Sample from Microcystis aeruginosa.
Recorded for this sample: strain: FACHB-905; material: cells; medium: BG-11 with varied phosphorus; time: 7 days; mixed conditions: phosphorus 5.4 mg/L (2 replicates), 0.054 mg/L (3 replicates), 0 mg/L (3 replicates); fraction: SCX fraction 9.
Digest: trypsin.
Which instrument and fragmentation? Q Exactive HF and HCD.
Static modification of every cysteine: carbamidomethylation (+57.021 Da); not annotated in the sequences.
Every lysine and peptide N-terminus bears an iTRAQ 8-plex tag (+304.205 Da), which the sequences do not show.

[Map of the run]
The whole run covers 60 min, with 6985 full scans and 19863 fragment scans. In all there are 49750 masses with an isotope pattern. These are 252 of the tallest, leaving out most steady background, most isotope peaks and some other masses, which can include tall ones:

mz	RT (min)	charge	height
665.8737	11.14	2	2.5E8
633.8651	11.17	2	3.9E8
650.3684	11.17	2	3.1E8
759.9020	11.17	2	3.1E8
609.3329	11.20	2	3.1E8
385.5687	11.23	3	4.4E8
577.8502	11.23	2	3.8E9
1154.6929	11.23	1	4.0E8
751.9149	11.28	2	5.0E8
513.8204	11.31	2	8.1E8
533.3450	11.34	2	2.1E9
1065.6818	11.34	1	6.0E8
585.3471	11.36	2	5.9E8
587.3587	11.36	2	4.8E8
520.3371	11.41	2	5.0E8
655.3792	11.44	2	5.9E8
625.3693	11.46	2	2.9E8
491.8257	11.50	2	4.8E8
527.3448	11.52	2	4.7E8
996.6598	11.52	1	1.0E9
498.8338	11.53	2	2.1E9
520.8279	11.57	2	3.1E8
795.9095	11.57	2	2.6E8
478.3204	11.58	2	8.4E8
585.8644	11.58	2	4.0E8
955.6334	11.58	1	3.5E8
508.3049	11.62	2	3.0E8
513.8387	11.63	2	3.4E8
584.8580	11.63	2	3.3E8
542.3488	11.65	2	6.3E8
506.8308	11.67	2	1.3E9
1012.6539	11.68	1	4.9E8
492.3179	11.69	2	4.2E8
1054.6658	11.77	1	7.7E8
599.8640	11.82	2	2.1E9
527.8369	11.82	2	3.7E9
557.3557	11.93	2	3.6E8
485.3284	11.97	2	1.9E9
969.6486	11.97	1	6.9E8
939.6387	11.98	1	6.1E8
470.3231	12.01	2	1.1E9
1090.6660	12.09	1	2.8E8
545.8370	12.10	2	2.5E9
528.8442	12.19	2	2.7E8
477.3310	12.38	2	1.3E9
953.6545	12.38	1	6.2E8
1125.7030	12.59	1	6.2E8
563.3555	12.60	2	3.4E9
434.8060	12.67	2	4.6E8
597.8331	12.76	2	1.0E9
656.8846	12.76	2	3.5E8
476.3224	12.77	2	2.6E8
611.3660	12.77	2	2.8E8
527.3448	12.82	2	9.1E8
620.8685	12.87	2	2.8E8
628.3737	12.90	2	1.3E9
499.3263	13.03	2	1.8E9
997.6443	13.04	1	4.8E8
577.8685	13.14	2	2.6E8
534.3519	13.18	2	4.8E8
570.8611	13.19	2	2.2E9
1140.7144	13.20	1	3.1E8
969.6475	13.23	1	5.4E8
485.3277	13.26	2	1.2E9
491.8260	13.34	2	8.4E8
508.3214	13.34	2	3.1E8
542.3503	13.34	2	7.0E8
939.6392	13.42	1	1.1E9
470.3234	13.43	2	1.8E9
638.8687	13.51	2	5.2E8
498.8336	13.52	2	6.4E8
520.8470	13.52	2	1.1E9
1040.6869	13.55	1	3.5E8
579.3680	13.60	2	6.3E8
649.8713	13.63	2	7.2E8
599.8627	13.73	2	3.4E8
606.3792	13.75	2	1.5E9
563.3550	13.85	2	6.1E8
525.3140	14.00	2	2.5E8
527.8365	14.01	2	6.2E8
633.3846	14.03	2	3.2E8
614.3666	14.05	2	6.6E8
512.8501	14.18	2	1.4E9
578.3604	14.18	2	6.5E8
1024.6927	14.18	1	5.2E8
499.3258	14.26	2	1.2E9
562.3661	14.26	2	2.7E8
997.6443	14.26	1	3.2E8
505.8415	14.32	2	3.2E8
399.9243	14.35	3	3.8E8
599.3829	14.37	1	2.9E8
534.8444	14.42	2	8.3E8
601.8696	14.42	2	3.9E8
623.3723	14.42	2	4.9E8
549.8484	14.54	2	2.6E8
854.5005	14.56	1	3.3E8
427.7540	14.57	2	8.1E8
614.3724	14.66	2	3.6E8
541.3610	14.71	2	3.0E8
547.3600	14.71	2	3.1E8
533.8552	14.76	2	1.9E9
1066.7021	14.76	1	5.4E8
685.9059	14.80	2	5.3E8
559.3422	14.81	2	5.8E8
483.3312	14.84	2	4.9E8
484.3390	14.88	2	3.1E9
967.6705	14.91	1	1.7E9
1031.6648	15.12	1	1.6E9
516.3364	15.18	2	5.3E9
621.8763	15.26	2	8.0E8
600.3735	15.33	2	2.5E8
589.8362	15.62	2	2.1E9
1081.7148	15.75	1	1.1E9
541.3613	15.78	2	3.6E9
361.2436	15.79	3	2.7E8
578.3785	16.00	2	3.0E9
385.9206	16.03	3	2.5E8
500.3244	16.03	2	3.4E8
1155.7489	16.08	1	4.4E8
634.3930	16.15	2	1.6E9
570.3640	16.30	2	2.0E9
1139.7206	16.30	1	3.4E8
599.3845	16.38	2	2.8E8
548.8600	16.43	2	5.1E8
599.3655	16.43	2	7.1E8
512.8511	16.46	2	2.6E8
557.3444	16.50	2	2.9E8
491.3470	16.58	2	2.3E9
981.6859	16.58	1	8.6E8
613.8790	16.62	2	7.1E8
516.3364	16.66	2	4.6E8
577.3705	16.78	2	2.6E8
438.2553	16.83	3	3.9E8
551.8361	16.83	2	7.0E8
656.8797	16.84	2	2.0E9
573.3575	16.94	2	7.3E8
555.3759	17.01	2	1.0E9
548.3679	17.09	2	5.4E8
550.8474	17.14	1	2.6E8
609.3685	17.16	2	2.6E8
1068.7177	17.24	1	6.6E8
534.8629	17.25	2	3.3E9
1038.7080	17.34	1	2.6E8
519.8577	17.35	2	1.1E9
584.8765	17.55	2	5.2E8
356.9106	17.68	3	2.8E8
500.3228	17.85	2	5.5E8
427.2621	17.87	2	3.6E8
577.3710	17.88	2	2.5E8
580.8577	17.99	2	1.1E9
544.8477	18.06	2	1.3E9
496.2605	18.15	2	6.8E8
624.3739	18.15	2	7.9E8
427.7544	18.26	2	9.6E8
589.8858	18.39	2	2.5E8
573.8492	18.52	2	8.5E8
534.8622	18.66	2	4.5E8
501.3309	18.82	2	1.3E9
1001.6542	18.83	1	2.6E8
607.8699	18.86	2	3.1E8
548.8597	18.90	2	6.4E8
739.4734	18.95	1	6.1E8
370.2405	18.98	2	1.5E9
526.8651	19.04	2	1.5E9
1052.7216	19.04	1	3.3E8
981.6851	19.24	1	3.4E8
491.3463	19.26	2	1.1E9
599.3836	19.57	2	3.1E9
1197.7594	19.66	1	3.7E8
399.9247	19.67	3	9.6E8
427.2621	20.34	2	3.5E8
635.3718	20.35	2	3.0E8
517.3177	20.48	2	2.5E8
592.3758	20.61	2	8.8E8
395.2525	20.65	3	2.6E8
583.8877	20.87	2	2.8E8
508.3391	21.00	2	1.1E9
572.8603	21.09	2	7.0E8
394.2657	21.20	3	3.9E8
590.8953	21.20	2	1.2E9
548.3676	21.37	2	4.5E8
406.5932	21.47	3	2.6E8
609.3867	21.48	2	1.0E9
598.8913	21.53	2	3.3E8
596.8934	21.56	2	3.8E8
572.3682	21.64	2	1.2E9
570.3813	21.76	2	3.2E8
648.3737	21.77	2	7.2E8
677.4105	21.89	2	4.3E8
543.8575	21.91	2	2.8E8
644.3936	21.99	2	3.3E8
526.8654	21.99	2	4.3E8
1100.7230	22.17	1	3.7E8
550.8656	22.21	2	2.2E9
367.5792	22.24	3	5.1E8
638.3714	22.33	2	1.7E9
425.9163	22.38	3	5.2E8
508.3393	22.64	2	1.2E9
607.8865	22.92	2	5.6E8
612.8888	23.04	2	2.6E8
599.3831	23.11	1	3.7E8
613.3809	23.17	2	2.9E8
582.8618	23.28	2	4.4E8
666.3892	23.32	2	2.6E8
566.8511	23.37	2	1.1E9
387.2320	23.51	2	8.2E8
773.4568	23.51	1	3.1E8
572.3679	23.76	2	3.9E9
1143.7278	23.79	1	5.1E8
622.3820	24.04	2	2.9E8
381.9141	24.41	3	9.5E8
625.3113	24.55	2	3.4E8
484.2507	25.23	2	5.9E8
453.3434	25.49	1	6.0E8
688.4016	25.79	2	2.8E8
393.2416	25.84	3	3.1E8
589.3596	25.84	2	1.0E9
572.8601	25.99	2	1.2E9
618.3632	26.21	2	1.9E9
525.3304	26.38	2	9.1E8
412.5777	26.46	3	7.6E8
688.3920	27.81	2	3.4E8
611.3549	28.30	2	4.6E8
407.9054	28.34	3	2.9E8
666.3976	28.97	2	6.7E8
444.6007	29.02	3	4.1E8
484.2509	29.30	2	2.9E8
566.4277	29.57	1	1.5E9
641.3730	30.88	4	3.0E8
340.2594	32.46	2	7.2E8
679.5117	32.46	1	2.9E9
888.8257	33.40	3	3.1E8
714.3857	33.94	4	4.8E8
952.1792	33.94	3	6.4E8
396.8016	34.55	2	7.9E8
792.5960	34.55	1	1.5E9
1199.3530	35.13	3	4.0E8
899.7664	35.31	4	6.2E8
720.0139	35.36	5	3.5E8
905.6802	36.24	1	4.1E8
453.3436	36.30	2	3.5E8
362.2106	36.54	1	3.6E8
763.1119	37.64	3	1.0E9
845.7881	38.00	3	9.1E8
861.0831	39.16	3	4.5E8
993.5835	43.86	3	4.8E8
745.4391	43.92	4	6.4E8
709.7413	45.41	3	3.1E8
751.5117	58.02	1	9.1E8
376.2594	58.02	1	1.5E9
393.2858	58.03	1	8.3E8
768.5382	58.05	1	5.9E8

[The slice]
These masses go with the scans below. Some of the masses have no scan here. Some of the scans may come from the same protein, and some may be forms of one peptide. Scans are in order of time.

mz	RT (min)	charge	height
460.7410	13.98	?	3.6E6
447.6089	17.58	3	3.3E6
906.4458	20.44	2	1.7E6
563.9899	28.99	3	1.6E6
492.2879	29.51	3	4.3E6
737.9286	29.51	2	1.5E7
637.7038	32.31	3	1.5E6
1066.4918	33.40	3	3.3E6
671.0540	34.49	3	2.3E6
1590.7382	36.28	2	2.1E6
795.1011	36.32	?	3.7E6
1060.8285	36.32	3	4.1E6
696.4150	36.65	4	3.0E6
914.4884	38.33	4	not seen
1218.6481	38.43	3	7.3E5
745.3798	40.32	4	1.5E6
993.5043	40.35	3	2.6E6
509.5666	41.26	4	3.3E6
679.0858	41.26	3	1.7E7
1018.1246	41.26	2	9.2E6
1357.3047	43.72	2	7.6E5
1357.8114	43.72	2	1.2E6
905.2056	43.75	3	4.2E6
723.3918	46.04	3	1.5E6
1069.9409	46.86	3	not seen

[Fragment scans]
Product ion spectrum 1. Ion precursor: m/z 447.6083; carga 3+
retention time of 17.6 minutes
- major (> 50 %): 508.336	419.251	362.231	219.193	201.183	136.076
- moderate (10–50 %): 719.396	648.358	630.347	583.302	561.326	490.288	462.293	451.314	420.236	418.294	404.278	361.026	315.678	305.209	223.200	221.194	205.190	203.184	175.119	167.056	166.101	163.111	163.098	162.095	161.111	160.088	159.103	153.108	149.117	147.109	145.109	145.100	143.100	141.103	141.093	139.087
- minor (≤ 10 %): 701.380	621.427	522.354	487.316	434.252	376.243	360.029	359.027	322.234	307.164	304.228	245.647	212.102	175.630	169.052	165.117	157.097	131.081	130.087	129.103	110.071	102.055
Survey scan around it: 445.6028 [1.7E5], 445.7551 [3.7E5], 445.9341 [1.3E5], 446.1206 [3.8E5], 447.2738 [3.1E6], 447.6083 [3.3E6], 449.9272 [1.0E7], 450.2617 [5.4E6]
Best hit: NAASALGK isolated at M+1 (prob. 0.99)
From: Phycocyanin alpha-subunit phycocyanobilin lyase (cpcE, B0JJH7)
Annotated peaks: intact tag = 305.209, b1 = 419.251, y1 = 451.314, a2 = 462.293, b2 = 490.288, y2 = 508.336, b3 = 561.326, y3 = 621.427, b4-H2O = 630.347, b4 = 648.358, b5-H2O = 701.380, b5 = 719.396

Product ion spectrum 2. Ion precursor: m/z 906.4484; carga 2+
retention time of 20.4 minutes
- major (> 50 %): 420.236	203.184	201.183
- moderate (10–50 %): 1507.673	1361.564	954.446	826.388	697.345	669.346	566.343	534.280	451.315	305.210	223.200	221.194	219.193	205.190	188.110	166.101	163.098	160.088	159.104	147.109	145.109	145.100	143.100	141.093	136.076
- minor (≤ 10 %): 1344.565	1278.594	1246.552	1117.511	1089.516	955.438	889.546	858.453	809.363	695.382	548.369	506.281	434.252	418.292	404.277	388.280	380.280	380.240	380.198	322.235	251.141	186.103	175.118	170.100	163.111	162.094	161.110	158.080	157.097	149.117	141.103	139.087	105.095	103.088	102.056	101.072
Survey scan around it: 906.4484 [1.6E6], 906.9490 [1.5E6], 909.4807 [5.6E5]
Best hit: DNYEQYQ(+0.98)DK (prob. 0.99)
From: thioredoxin-dependent peroxiredoxin (MAE_60930, B0JK61)
Annotated peaks: imm(Q) = 101.072, imm(E) = 102.056, imm(Y) = 136.076, intact tag = 305.210, b1 = 420.236, y1 = 451.315, a2 = 506.281, b2 = 534.280, y2 = 566.343, a3 = 669.346, y3 = 695.382, b3 = 697.345, b4-NH3 = 809.363, b4 = 826.388, y4 = 858.453, b5 = 954.446, a6 = 1089.516, b6 = 1117.511, b7 = 1246.552, y7 = 1278.594, b8-NH3 = 1344.565, b8 = 1361.564

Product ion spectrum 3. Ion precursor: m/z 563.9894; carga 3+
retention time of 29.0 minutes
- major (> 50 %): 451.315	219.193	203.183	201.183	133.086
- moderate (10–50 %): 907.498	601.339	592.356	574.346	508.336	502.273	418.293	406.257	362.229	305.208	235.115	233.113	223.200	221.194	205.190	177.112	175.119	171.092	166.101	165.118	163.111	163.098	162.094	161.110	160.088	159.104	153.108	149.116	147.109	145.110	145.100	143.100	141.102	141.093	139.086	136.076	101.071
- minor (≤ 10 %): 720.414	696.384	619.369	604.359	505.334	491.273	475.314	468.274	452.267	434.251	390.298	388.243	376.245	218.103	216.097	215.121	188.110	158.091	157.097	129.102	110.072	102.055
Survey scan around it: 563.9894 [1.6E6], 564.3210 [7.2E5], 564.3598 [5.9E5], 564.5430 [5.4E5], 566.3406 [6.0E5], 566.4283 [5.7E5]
Best hit: TVSLSDFQGK (prob. 0.90)
From: thioredoxin-dependent peroxiredoxin (MAE_60930, B0JK61)
Annotated peaks: imm(Q) = 101.071, intact tag = 305.208, b1 = 406.257, y1 = 451.315, y2 = 508.336, b3-H2O = 574.346, b3 = 592.356, y3-NH3 = 619.369, b6 = 907.498

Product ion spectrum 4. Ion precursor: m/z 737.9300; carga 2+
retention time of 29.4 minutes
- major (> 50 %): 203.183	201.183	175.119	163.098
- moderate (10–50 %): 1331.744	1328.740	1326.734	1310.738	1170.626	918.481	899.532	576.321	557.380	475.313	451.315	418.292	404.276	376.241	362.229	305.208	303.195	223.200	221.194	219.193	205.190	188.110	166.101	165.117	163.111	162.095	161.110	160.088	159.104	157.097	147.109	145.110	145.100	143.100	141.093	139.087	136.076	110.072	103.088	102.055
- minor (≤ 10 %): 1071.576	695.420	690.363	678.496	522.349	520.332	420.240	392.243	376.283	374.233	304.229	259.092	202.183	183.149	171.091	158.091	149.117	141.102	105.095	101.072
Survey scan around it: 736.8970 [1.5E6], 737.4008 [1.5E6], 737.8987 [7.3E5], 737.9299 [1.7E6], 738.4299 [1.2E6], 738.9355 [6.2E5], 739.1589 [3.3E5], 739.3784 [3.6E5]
Best hit: VGDNVELVGIR (prob. 0.90)
From: Elongation factor Tu (tuf, B0JSE0)
Annotated peaks: imm(E) = 102.055, y1-NH3 = 158.091, y1 = 175.119, a1 = 376.283, b1 = 404.276, y5 = 557.380, b3 = 576.321, b4 = 690.363, y8 = 899.532, b6 = 918.481, y10 = 1071.576, b9-NH3 = 1170.626

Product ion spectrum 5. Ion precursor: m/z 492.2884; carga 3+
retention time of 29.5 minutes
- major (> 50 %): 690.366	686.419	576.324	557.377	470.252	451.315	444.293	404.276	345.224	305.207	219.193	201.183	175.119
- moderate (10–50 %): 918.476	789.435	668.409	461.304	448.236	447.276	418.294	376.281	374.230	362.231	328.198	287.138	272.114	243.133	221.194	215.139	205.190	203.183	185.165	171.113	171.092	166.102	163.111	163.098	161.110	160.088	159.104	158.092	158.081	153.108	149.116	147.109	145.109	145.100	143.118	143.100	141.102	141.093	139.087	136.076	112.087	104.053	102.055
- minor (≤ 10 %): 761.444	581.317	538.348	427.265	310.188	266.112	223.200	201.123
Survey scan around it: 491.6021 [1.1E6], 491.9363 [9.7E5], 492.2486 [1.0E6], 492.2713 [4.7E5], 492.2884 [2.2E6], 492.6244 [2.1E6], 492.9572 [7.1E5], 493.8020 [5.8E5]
Same neutral mass as scan 4, in a different charge state and at about the same time. The peaks in common include scan 4's b1, b3, b4, b6, y1 and y5.
Best hit: VGDNVELVGIR (prob. 0.99)
From: Elongation factor Tu (tuf, B0JSE0)
Annotated peaks: imm(E) = 102.055, imm(R-NH3) = 112.087, y1-NH3 = 158.092, y1 = 175.119, y3-NH3 = 328.198, y3 = 345.224, a1 = 376.281, b1 = 404.276, y4-NH3 = 427.265, y4 = 444.293, b2 = 461.304, y5 = 557.377, b3 = 576.324, y6-H2O = 668.409, y6 = 686.419, b4 = 690.366, a5 = 761.444, b5 = 789.435, b6 = 918.476

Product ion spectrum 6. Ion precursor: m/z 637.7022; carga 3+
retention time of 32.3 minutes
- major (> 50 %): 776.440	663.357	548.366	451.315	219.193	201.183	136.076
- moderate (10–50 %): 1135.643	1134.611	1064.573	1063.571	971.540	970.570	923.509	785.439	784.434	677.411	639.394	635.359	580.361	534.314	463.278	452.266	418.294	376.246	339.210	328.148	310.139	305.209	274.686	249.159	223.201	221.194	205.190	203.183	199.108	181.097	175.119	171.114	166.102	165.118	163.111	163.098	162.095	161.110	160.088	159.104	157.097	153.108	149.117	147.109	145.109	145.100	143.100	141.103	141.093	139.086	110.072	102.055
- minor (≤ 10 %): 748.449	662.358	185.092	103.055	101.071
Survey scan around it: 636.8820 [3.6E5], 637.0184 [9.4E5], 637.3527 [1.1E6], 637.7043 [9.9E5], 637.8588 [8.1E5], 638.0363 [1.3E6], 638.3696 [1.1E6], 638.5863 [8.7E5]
Best hit: ASAEIFPTELPK (prob. 0.98)
From: Protein translocase subunit SecA (secA, B0JLJ4)
Annotated peaks: imm(E) = 102.055, y2²⁺ = 274.686, intact tag = 305.209, internal PTE-H2O = 310.139, internal PTE = 328.148, b1 = 376.246, y1 = 451.315, b2 = 463.278, b3 = 534.314, y2 = 548.366, a4 = 635.359, b4 = 663.357, a5 = 748.449, b5 = 776.440, b6 = 923.509

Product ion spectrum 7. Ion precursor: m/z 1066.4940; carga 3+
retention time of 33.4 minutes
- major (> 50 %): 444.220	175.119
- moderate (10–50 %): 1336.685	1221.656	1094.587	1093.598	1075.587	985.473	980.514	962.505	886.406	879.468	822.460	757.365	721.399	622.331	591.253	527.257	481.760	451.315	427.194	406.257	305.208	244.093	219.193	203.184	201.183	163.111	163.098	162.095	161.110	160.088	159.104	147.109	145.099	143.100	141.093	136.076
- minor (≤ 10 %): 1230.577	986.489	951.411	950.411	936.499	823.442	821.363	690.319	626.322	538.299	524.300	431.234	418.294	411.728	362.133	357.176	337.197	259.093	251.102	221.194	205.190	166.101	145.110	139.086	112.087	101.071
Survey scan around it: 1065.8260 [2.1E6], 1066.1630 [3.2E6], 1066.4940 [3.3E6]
Best hit: TTDVTGTIQDYTADDGSTVEMVM(+15.99)PGDR isolated at M+2 (prob. 0.98)
From: Elongation factor Tu (tuf, B0JSE0)
Annotated peaks: imm(Q) = 101.071, imm(R-NH3) = 112.087, imm(Y) = 136.076, y1 = 175.119, internal QD = 244.093, internal IQD = 357.176, b1 = 406.257, y4-NH3 = 427.194, y4 = 444.220, y5-CH4SO = 527.257, y5 = 591.253, b3 = 622.331, y6-CH4SO = 626.322, y6 = 690.319, b4 = 721.399, y7-CH4SO = 757.365, y7 = 821.363, b6 = 879.468, y8-CH4SO = 886.406, y8 = 950.411, y8 13C = 951.411, b7-H2O = 962.505, b7 = 980.514, y9-CH4SO = 985.473, b8-H2O = 1075.587, b8 = 1093.598, b9 = 1221.656, y12-CH4SO = 1230.577, b10 = 1336.685

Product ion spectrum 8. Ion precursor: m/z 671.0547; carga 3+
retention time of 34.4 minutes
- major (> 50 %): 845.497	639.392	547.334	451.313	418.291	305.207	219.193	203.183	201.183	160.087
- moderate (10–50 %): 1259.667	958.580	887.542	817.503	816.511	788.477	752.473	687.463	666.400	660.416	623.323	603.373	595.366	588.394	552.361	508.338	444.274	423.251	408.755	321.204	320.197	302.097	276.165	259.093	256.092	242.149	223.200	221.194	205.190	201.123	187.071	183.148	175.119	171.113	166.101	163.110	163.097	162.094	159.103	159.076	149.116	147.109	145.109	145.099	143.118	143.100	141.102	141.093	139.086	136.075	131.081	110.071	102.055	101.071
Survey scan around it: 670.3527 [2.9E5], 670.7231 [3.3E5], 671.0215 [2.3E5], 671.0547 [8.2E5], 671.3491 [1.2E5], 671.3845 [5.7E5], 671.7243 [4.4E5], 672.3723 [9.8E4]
Best hit: LEIQGIADDISTK (prob. 0.99)
From: Cytochrome b6 (petB, B0JM94)
Annotated peaks: imm(Q) = 101.071, imm(E) = 102.055, internal GIA = 242.149, internal ADD = 302.097, y3²⁺ = 320.197, b1 = 418.291, y1 = 451.313, b2 = 547.334, y2 = 552.361, y3 = 639.392, b3 = 660.416, y4 = 752.473, b4 = 788.477, a5 = 817.503, b5 = 845.497, b6 = 958.580, b9 = 1259.667

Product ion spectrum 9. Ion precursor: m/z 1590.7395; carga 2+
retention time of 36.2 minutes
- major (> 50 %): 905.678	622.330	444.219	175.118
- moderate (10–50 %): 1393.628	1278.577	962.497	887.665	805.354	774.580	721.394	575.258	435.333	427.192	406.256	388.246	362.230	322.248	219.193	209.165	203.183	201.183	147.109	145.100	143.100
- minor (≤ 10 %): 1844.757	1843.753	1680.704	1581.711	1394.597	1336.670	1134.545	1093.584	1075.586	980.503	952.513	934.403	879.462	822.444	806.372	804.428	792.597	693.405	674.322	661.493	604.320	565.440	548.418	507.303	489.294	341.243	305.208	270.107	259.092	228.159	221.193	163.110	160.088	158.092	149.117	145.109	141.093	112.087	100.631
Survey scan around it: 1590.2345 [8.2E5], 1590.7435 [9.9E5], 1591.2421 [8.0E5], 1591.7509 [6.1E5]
Best hit: TTDVTGTIQDYTADDGSTVEMVMPGDR isolated at M+1 (prob. 0.99)
From: Elongation factor Tu (tuf, B0JSE0)
Annotated peaks: imm(R-NH3) = 112.087, y1-NH3 = 158.092, y1 = 175.118, internal PGD = 270.107, intact tag = 305.208, b1 = 406.256, y4-NH3 = 427.192, y4 = 444.219, b2-H2O = 489.294, b2 = 507.303, y5 = 575.258, b3-H2O = 604.320, b3 = 622.330, y6 = 674.322, a4 = 693.405, b4 = 721.394, b5-H2O = 804.428, y7 = 805.354, b5 = 822.444, b6 = 879.462, y8 = 934.403, a7 = 952.513, b7-H2O = 962.497, b7 = 980.503, b8-H2O = 1075.586, b8 = 1093.584, y10 = 1134.545, y12 = 1278.577, b10 = 1336.670, y13 = 1393.628, precursor-NH3²⁺ = 1581.711, y16 = 1680.704, y17 = 1843.753, y17 13C = 1844.757

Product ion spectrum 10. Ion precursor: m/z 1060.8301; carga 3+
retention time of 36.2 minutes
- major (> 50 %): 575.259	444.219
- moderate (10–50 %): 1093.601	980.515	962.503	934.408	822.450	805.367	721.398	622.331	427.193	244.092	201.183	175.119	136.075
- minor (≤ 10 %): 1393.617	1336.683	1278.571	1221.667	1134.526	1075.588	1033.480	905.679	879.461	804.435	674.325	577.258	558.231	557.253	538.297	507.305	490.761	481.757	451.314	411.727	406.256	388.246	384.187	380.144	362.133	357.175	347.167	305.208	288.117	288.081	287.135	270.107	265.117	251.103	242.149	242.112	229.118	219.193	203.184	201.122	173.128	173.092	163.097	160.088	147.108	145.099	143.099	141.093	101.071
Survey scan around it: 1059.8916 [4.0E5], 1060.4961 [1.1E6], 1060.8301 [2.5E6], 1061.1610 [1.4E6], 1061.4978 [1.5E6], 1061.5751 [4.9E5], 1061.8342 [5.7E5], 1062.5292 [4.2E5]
Best hit: TTDVTGTIQDYTADDGSTVEMVMPGDR isolated at M+1 (prob. 0.99)
From: Elongation factor Tu (tuf, B0JSE0)
Annotated peaks: imm(Q) = 101.071, imm(Y) = 136.075, internal TA = 173.092, internal VT-CO = 173.128, y1 = 175.119, internal VT = 201.122, internal VE = 229.118, internal IQ = 242.149, internal QD = 244.092, internal YT = 265.117, internal PGD = 270.107, internal DDG = 288.081, internal TAD = 288.117, y3 = 347.167, internal IQD = 357.175, internal DYT-H2O = 362.133, internal DYT = 380.144, b1 = 406.256, y4-NH3 = 427.193, y4 = 444.219, b2 = 507.305, y5-H2O = 557.253, y5-NH3 = 558.231, y5 = 575.259, b3 = 622.331, y6 = 674.325, b4 = 721.398, b5-H2O = 804.435, y7 = 805.367, b5 = 822.450, b6 = 879.461, y8 = 934.408, b7-H2O = 962.503, b7 = 980.515, y9 = 1033.480, b8-H2O = 1075.588, b8 = 1093.601, y10 = 1134.526, b9 = 1221.667, y12 = 1278.571, b10 = 1336.683, y13 = 1393.617

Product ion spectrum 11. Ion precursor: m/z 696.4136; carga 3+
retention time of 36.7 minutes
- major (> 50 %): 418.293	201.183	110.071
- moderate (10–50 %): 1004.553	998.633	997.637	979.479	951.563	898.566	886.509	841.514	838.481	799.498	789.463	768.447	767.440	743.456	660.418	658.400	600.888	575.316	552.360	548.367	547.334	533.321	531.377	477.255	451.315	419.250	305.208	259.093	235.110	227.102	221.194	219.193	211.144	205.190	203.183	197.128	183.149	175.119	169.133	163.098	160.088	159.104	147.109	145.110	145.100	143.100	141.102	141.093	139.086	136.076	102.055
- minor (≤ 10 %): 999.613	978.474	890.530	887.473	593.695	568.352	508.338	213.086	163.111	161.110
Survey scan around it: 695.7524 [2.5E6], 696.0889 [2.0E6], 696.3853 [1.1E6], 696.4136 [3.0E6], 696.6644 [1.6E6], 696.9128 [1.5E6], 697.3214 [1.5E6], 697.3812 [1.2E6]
Best hit: NPIIGVVHLAPLPTSPR isolated at M+2 (prob. 0.80)
From: Photosystem I biogenesis protein (btpA, B0JJS4), if the peptide is right
Annotated peaks: imm(H) = 110.071, y1 = 175.119, y7 = 767.440, y7 13C = 768.447, b5 = 799.498, y8 = 838.481, b6 = 898.566, y9 = 951.563, b7 = 997.637, b7 13C = 998.633

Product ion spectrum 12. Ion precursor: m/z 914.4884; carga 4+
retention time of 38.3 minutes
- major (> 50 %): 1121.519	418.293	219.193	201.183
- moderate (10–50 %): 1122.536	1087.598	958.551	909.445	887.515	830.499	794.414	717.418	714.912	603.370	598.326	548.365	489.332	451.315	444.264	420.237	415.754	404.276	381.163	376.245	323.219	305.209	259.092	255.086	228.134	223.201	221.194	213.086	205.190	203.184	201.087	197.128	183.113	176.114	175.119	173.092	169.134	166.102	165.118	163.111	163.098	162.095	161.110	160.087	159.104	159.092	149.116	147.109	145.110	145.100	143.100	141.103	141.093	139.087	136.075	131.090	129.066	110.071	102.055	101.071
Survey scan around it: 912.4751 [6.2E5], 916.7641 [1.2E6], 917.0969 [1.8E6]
Best hit: LANNLGAELNLTAEEEIKPN(+0.98)DYQNLTR isolated at M+2 (prob. 0.85)
From: Protein conferring resistance to acetazolamide Zam (zam, B0JH58)
Annotated peaks: imm(Q) = 101.071, imm(E) = 102.055, imm(Y) = 136.075, y1 = 175.119, intact tag = 305.209, b1 = 418.293, b2 = 489.332, b3 = 603.370, b4 = 717.418, y6 = 794.414, b5 = 830.499, b6 = 887.515, y7 = 909.445, b7 = 958.551, b8 = 1087.598, y9 = 1121.519

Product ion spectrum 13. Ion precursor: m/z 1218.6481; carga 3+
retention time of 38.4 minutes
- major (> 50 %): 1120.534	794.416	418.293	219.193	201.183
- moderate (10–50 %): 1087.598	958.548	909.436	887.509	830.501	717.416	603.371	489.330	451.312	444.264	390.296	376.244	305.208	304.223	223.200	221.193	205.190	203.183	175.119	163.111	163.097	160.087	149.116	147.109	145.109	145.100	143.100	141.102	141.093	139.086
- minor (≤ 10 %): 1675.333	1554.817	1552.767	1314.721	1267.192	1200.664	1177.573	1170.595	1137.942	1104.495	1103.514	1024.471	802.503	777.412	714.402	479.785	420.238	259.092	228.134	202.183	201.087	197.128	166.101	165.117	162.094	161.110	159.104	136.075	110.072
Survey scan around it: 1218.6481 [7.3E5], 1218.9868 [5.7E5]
Best hit: LANNLGAELNLTAEEEIKPN(+0.98)DYQNLTR isolated at M+1 (prob. 0.45); LANNLGAELNLTAEEEIKPNDYQNLTR isolated at M+2 (prob. 0.45)
Deamidation and a 13C precursor both add about 1 Da.
From: Protein conferring resistance to acetazolamide Zam (zam, B0JH58)
Annotated peaks, taking the likeliest candidate: imm(Y) = 136.075, y1 = 175.119, intact tag = 305.208, a1 = 390.296, b1 = 418.293, b2 = 489.330, b3 = 603.371, b4 = 717.416, y10²⁺ = 777.412, y6 = 794.416, a5 = 802.503, b5 = 830.501, b6 = 887.509, y7 = 909.436, b7 = 958.548, y8 = 1024.471, b8 = 1087.598, y9-H2O = 1103.514, y9-NH3 = 1104.495, b9 = 1200.664, b10 = 1314.721

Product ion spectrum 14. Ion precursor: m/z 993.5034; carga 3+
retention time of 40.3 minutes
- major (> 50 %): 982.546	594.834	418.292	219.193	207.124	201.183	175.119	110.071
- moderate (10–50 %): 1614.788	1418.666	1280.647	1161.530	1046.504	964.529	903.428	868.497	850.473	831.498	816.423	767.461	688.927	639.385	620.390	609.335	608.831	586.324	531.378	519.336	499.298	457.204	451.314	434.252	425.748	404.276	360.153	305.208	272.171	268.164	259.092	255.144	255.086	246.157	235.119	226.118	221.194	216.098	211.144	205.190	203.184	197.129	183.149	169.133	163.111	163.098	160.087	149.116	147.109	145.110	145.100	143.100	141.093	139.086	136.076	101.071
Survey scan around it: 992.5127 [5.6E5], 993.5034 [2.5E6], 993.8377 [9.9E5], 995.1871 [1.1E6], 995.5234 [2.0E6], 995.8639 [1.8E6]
Best hit: LTTFTNPHFPVAWDTETTDLNPR isolated at M+1 (prob. 0.99)
From: DNA polymerase I (polA, B0JWF3)
Annotated peaks: imm(H) = 110.071, y1 = 175.119, y2-NH3 = 255.144, internal PVA = 268.164, y2 = 272.171, b1 = 418.292, y4 = 499.298, b2 = 519.336, b8²⁺ = 608.831, b8²⁺ 13C = 609.335, b3 = 620.390, b4 = 767.461, y7 = 816.423, b5 = 868.497, b6-H2O = 964.529, b6 = 982.546, y9 = 1046.504, y10 = 1161.530, y12 = 1418.666, y14 = 1614.788

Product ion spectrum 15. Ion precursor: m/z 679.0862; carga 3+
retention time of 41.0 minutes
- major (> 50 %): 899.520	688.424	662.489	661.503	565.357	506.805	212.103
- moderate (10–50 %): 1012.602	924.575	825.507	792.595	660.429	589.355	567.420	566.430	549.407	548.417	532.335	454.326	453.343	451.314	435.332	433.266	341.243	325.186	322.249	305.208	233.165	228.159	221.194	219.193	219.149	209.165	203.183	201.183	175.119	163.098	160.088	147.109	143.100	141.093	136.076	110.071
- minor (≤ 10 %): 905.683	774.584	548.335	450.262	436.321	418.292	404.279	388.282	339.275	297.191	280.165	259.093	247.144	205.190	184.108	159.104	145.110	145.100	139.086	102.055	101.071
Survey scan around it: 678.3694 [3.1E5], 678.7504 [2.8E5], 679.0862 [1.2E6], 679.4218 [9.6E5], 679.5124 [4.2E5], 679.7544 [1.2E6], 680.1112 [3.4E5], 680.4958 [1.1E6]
Best hit: QVGVPNLVVFLNK (prob. 0.99)
From: Elongation factor Tu (tuf, B0JSE0)
Annotated peaks: imm(Q) = 101.071, intact tag = 305.208, internal PNL = 325.186, b1 = 433.266, y1 = 451.314, b2 = 532.335, y2-NH3 = 548.335, y2 = 565.357, b3 = 589.355, y3-H2O = 660.429, b4 = 688.424, y4 = 825.507, b6 = 899.520, y5 = 924.575, b7 = 1012.602

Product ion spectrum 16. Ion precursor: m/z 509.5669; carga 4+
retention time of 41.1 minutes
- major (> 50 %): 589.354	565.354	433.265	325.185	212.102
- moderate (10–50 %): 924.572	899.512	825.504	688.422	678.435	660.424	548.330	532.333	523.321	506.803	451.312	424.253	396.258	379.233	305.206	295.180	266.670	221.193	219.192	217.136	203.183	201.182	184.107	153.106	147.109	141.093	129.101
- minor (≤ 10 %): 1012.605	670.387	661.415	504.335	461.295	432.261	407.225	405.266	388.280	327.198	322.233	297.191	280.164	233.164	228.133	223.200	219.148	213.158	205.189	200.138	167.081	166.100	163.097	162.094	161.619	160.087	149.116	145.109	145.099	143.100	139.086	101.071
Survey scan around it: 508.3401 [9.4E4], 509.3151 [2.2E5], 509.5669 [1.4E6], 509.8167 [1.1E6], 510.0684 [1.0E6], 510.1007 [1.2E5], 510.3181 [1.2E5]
The same neutral mass as scan 15, in a different charge state and at about the same time. Shared peaks include scan 15's b3, b4, b6, b7, y1, y2, y4 and y5.
Best hit: QVGVPNLVVFLNK (prob. 0.99)
From: Elongation factor Tu (tuf, B0JSE0)
Annotated peaks: imm(Q) = 101.071, intact tag = 305.206, internal PNL = 325.185, internal NLV = 327.198, internal VPNL = 424.253, b1 = 433.265, y1 = 451.312, a2 = 504.335, internal PNLVV = 523.321, b2 = 532.333, y2-NH3 = 548.330, y2 = 565.354, b3 = 589.354, y3-H2O = 660.424, y3-NH3 = 661.415, internal PNLVVF = 670.387, y3 = 678.435, b4 = 688.422, y4 = 825.504, b6 = 899.512, y5 = 924.572, b7 = 1012.605

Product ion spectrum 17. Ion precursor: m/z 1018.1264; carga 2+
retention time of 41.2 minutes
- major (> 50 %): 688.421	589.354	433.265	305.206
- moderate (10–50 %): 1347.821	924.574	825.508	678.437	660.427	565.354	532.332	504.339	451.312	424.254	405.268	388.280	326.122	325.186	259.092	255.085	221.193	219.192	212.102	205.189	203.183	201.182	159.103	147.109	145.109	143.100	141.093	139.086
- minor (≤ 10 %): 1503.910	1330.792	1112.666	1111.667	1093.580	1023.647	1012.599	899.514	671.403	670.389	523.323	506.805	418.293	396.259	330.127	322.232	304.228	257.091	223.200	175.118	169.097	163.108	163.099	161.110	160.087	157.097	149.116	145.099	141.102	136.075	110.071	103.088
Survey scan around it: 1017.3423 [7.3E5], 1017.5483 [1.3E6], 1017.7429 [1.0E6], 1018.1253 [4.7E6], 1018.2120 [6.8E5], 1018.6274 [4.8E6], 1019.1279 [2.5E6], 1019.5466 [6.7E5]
The same neutral mass as scan 16, in a different charge state and at about the same time. Recurring here: scan 16's b4, b6, b7, y1, y2, y3, y4 and y5.
Best hit: QVGVPNLVVFLNK (prob. 0.99)
From: Elongation factor Tu (tuf, B0JSE0)
Annotated peaks: internal VG = 157.097, internal PN = 212.102, internal PNL = 325.186, a1 = 405.268, internal VPNL = 424.254, b1 = 433.265, y1 = 451.312, a2 = 504.339, b2 = 532.332, y2 = 565.354, b3 = 589.354, y3-H2O = 660.427, internal PNLVVF = 670.389, b4-NH3 = 671.403, y3 = 678.437, b4 = 688.421, y4 = 825.508, b6 = 899.514, y5 = 924.574, b7 = 1012.599, y6 = 1023.647, b8 = 1111.667, b8 13C = 1112.666, y9-NH3 = 1330.792, y9 = 1347.821, y11 = 1503.910

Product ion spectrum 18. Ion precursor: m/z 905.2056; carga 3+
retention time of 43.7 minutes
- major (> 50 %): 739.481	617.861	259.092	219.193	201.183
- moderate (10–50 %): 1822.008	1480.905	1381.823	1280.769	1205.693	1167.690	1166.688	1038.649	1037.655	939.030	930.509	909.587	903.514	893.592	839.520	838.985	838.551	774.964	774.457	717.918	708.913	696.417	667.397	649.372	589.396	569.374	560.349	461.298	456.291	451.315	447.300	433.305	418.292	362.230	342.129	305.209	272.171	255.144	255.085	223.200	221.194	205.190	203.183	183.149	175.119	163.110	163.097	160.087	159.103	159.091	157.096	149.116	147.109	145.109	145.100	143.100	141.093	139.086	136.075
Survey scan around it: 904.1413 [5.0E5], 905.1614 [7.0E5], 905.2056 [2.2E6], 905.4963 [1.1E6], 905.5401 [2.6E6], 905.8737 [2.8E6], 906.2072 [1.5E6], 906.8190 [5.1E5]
Best hit: GVKPEDVTLEQAVGLLALPR (prob. 0.99)
From: DNA topoisomerase 1 (topA, B0JHS3)
Annotated peaks: y1 = 175.119, y2-NH3 = 255.144, y2 = 272.171, intact tag = 305.209, internal PED = 342.129, b1 = 362.230, a2 = 433.305, b3²⁺ = 447.300, y4 = 456.291, b2 = 461.298, b5²⁺ = 560.349, y5 = 569.374, b6²⁺ = 617.861, b7²⁺ = 667.397, b8-H2O²⁺ = 708.913, b8²⁺ = 717.918, y7 = 739.481, b9²⁺ = 774.457, b9²⁺ 13C = 774.964, y8 = 838.551, b10²⁺ = 838.985, b3 = 893.592, y9 = 909.587, y10 = 1037.655, y11 = 1166.688, y19-H2O²⁺ = 1167.690

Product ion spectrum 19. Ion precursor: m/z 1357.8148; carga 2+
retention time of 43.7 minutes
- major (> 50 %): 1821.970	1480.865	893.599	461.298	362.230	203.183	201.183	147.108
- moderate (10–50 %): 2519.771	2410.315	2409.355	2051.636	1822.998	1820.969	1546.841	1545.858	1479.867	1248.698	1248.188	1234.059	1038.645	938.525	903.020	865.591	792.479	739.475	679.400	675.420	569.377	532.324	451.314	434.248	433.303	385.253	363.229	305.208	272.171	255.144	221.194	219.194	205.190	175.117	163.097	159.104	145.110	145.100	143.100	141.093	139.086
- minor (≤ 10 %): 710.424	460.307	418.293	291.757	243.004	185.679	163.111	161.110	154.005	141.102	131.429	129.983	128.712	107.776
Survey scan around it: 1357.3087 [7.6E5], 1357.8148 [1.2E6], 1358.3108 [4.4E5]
Best hit: GVKPEDVTLEQAVGLLALPR isolated at M+1 (prob. 0.98)
From: DNA topoisomerase 1 (topA, B0JHS3)
Annotated peaks: y1 = 175.117, y2-NH3 = 255.144, y2 = 272.171, intact tag = 305.208, b1 = 362.230, y3 = 385.253, a2 = 433.303, b2 = 461.298, y5 = 569.377, y7 = 739.475, a3 = 865.591, b3 = 893.599, b11²⁺ = 903.020, b12²⁺ = 938.525, y14 = 1479.867, y14 13C = 1480.865, y17 = 1820.969, y17 13C = 1821.970

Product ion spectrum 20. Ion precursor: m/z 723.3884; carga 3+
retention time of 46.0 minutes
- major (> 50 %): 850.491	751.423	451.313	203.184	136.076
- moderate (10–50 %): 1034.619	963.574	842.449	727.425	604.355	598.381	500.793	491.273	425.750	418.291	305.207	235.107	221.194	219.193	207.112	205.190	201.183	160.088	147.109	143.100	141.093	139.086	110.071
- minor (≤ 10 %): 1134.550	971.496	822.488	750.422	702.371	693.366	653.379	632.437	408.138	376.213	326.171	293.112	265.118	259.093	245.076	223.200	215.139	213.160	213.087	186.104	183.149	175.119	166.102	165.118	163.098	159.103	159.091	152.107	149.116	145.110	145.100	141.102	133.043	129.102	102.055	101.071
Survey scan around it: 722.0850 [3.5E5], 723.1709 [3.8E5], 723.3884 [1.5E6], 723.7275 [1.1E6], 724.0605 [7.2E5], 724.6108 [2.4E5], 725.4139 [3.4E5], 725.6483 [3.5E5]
Best hit: ADLFVIAYEDEFK (prob. 0.99)
From: Membrane protein of uknown function UCP014873 (MAE_59180, B0JJ32)
Annotated peaks: imm(E) = 102.055, imm(Y) = 136.076, internal AY-CO = 207.112, internal VI = 213.160, internal AY = 235.107, internal ED = 245.076, internal YE-CO = 265.118, internal YE = 293.112, intact tag = 305.207, internal YED = 408.138, y1 = 451.313, b2 = 491.273, y2 = 598.381, b3 = 604.355, y3 = 727.425, b4 = 751.423, y4 = 842.449, b5 = 850.491, b6 = 963.574, y5 = 971.496, b7 = 1034.619, y6 = 1134.550

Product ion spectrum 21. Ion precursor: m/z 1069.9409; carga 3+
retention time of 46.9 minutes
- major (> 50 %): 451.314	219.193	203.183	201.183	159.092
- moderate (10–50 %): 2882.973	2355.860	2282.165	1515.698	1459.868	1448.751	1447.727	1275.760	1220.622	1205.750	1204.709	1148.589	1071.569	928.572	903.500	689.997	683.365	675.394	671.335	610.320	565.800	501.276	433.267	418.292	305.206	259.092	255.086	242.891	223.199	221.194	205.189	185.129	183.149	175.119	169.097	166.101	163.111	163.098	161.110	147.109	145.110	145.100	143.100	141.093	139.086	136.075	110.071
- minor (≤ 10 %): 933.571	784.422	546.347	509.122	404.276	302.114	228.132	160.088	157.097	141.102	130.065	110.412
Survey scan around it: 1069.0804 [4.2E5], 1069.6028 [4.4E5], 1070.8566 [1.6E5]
Best hit: QLELDSTGAIDWLALATAVKPQTR isolated at M+2 (prob. 0.90)
From: Aluminum resistance protein-like (MAE_50340, B0JWW9)
Annotated peaks: imm(W) = 159.092, y1 = 175.119, b1 = 433.267, y4 = 501.276, b2 = 546.347, b3 = 675.394, b5 = 903.500, y5 = 933.571, b8 = 1148.589, y8 = 1204.709, y9 = 1275.760, b11 = 1447.727, y11 = 1459.868

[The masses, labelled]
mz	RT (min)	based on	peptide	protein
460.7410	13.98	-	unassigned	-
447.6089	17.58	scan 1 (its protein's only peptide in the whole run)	NAASALGK isolated at M+1	cpcE (rests on one peptide)
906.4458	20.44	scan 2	DNYEQYQ(+0.98)DK	thioredoxin-dependent peroxiredoxin (B0JK61)
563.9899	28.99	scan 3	TVSLSDFQGK	thioredoxin-dependent peroxiredoxin (B0JK61)
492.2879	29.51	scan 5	VGDNVELVGIR	tuf
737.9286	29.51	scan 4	VGDNVELVGIR	tuf
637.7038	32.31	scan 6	ASAEIFPTELPK	secA
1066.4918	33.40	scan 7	TTDVTGTIQDYTADDGSTVEMVM(+15.99)PGDR isolated at M+2	tuf
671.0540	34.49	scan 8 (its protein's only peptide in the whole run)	LEIQGIADDISTK	petB (rests on one peptide)
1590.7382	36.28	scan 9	TTDVTGTIQDYTADDGSTVEMVMPGDR isolated at M+1	tuf
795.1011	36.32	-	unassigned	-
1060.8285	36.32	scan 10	TTDVTGTIQDYTADDGSTVEMVMPGDR isolated at M+1	tuf
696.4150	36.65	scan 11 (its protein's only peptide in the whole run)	NPIIGVVHLAPLPTSPR isolated at M+2 (uncertain)	btpA, if the peptide is right (rests on one peptide)
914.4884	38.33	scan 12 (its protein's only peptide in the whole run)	LANNLGAELNLTAEEEIKPN(+0.98)DYQNLTR isolated at M+2	zam (rests on one peptide)
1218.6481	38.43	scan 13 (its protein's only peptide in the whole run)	LANNLGAELNLTAEEEIKPN(+0.98)DYQNLTR isolated at M+1 (uncertain)	zam (rests on one peptide)
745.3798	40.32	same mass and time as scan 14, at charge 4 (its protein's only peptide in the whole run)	LTTFTNPHFPVAWDTETTDLNPR isolated at M+1	polA (rests on one peptide)
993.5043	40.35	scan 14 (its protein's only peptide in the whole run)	LTTFTNPHFPVAWDTETTDLNPR isolated at M+1	polA (rests on one peptide)
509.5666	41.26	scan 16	QVGVPNLVVFLNK	tuf
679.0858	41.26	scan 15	QVGVPNLVVFLNK	tuf
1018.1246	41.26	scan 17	QVGVPNLVVFLNK	tuf
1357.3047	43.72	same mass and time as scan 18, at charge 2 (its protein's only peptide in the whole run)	GVKPEDVTLEQAVGLLALPR	topA (rests on one peptide)
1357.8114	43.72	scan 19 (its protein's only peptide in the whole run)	GVKPEDVTLEQAVGLLALPR isolated at M+1	topA (rests on one peptide)
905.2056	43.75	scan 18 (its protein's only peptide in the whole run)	GVKPEDVTLEQAVGLLALPR	topA (rests on one peptide)
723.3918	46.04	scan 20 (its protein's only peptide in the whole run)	ADLFVIAYEDEFK	Membrane protein of uknown function UCP014873 (B0JJ32) (rests on one peptide)
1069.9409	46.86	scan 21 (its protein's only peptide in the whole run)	QLELDSTGAIDWLALATAVKPQTR isolated at M+2	Aluminum resistance protein-like (B0JWW9) (rests on one peptide)

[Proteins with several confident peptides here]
- Scans 2 and 3: 2 peptides of thioredoxin-dependent peroxiredoxin (MAE_60930, B0JK61). These scans cover residues 21-30 and 54-62 of its 144 residues.
- Scans 4, 5, 7, 9, 10, 15, 16 and 17: 3 peptides of Elongation factor Tu (tuf, B0JSE0). These scans cover residues 125-137, 249-259 and 345-371 of its 409 residues.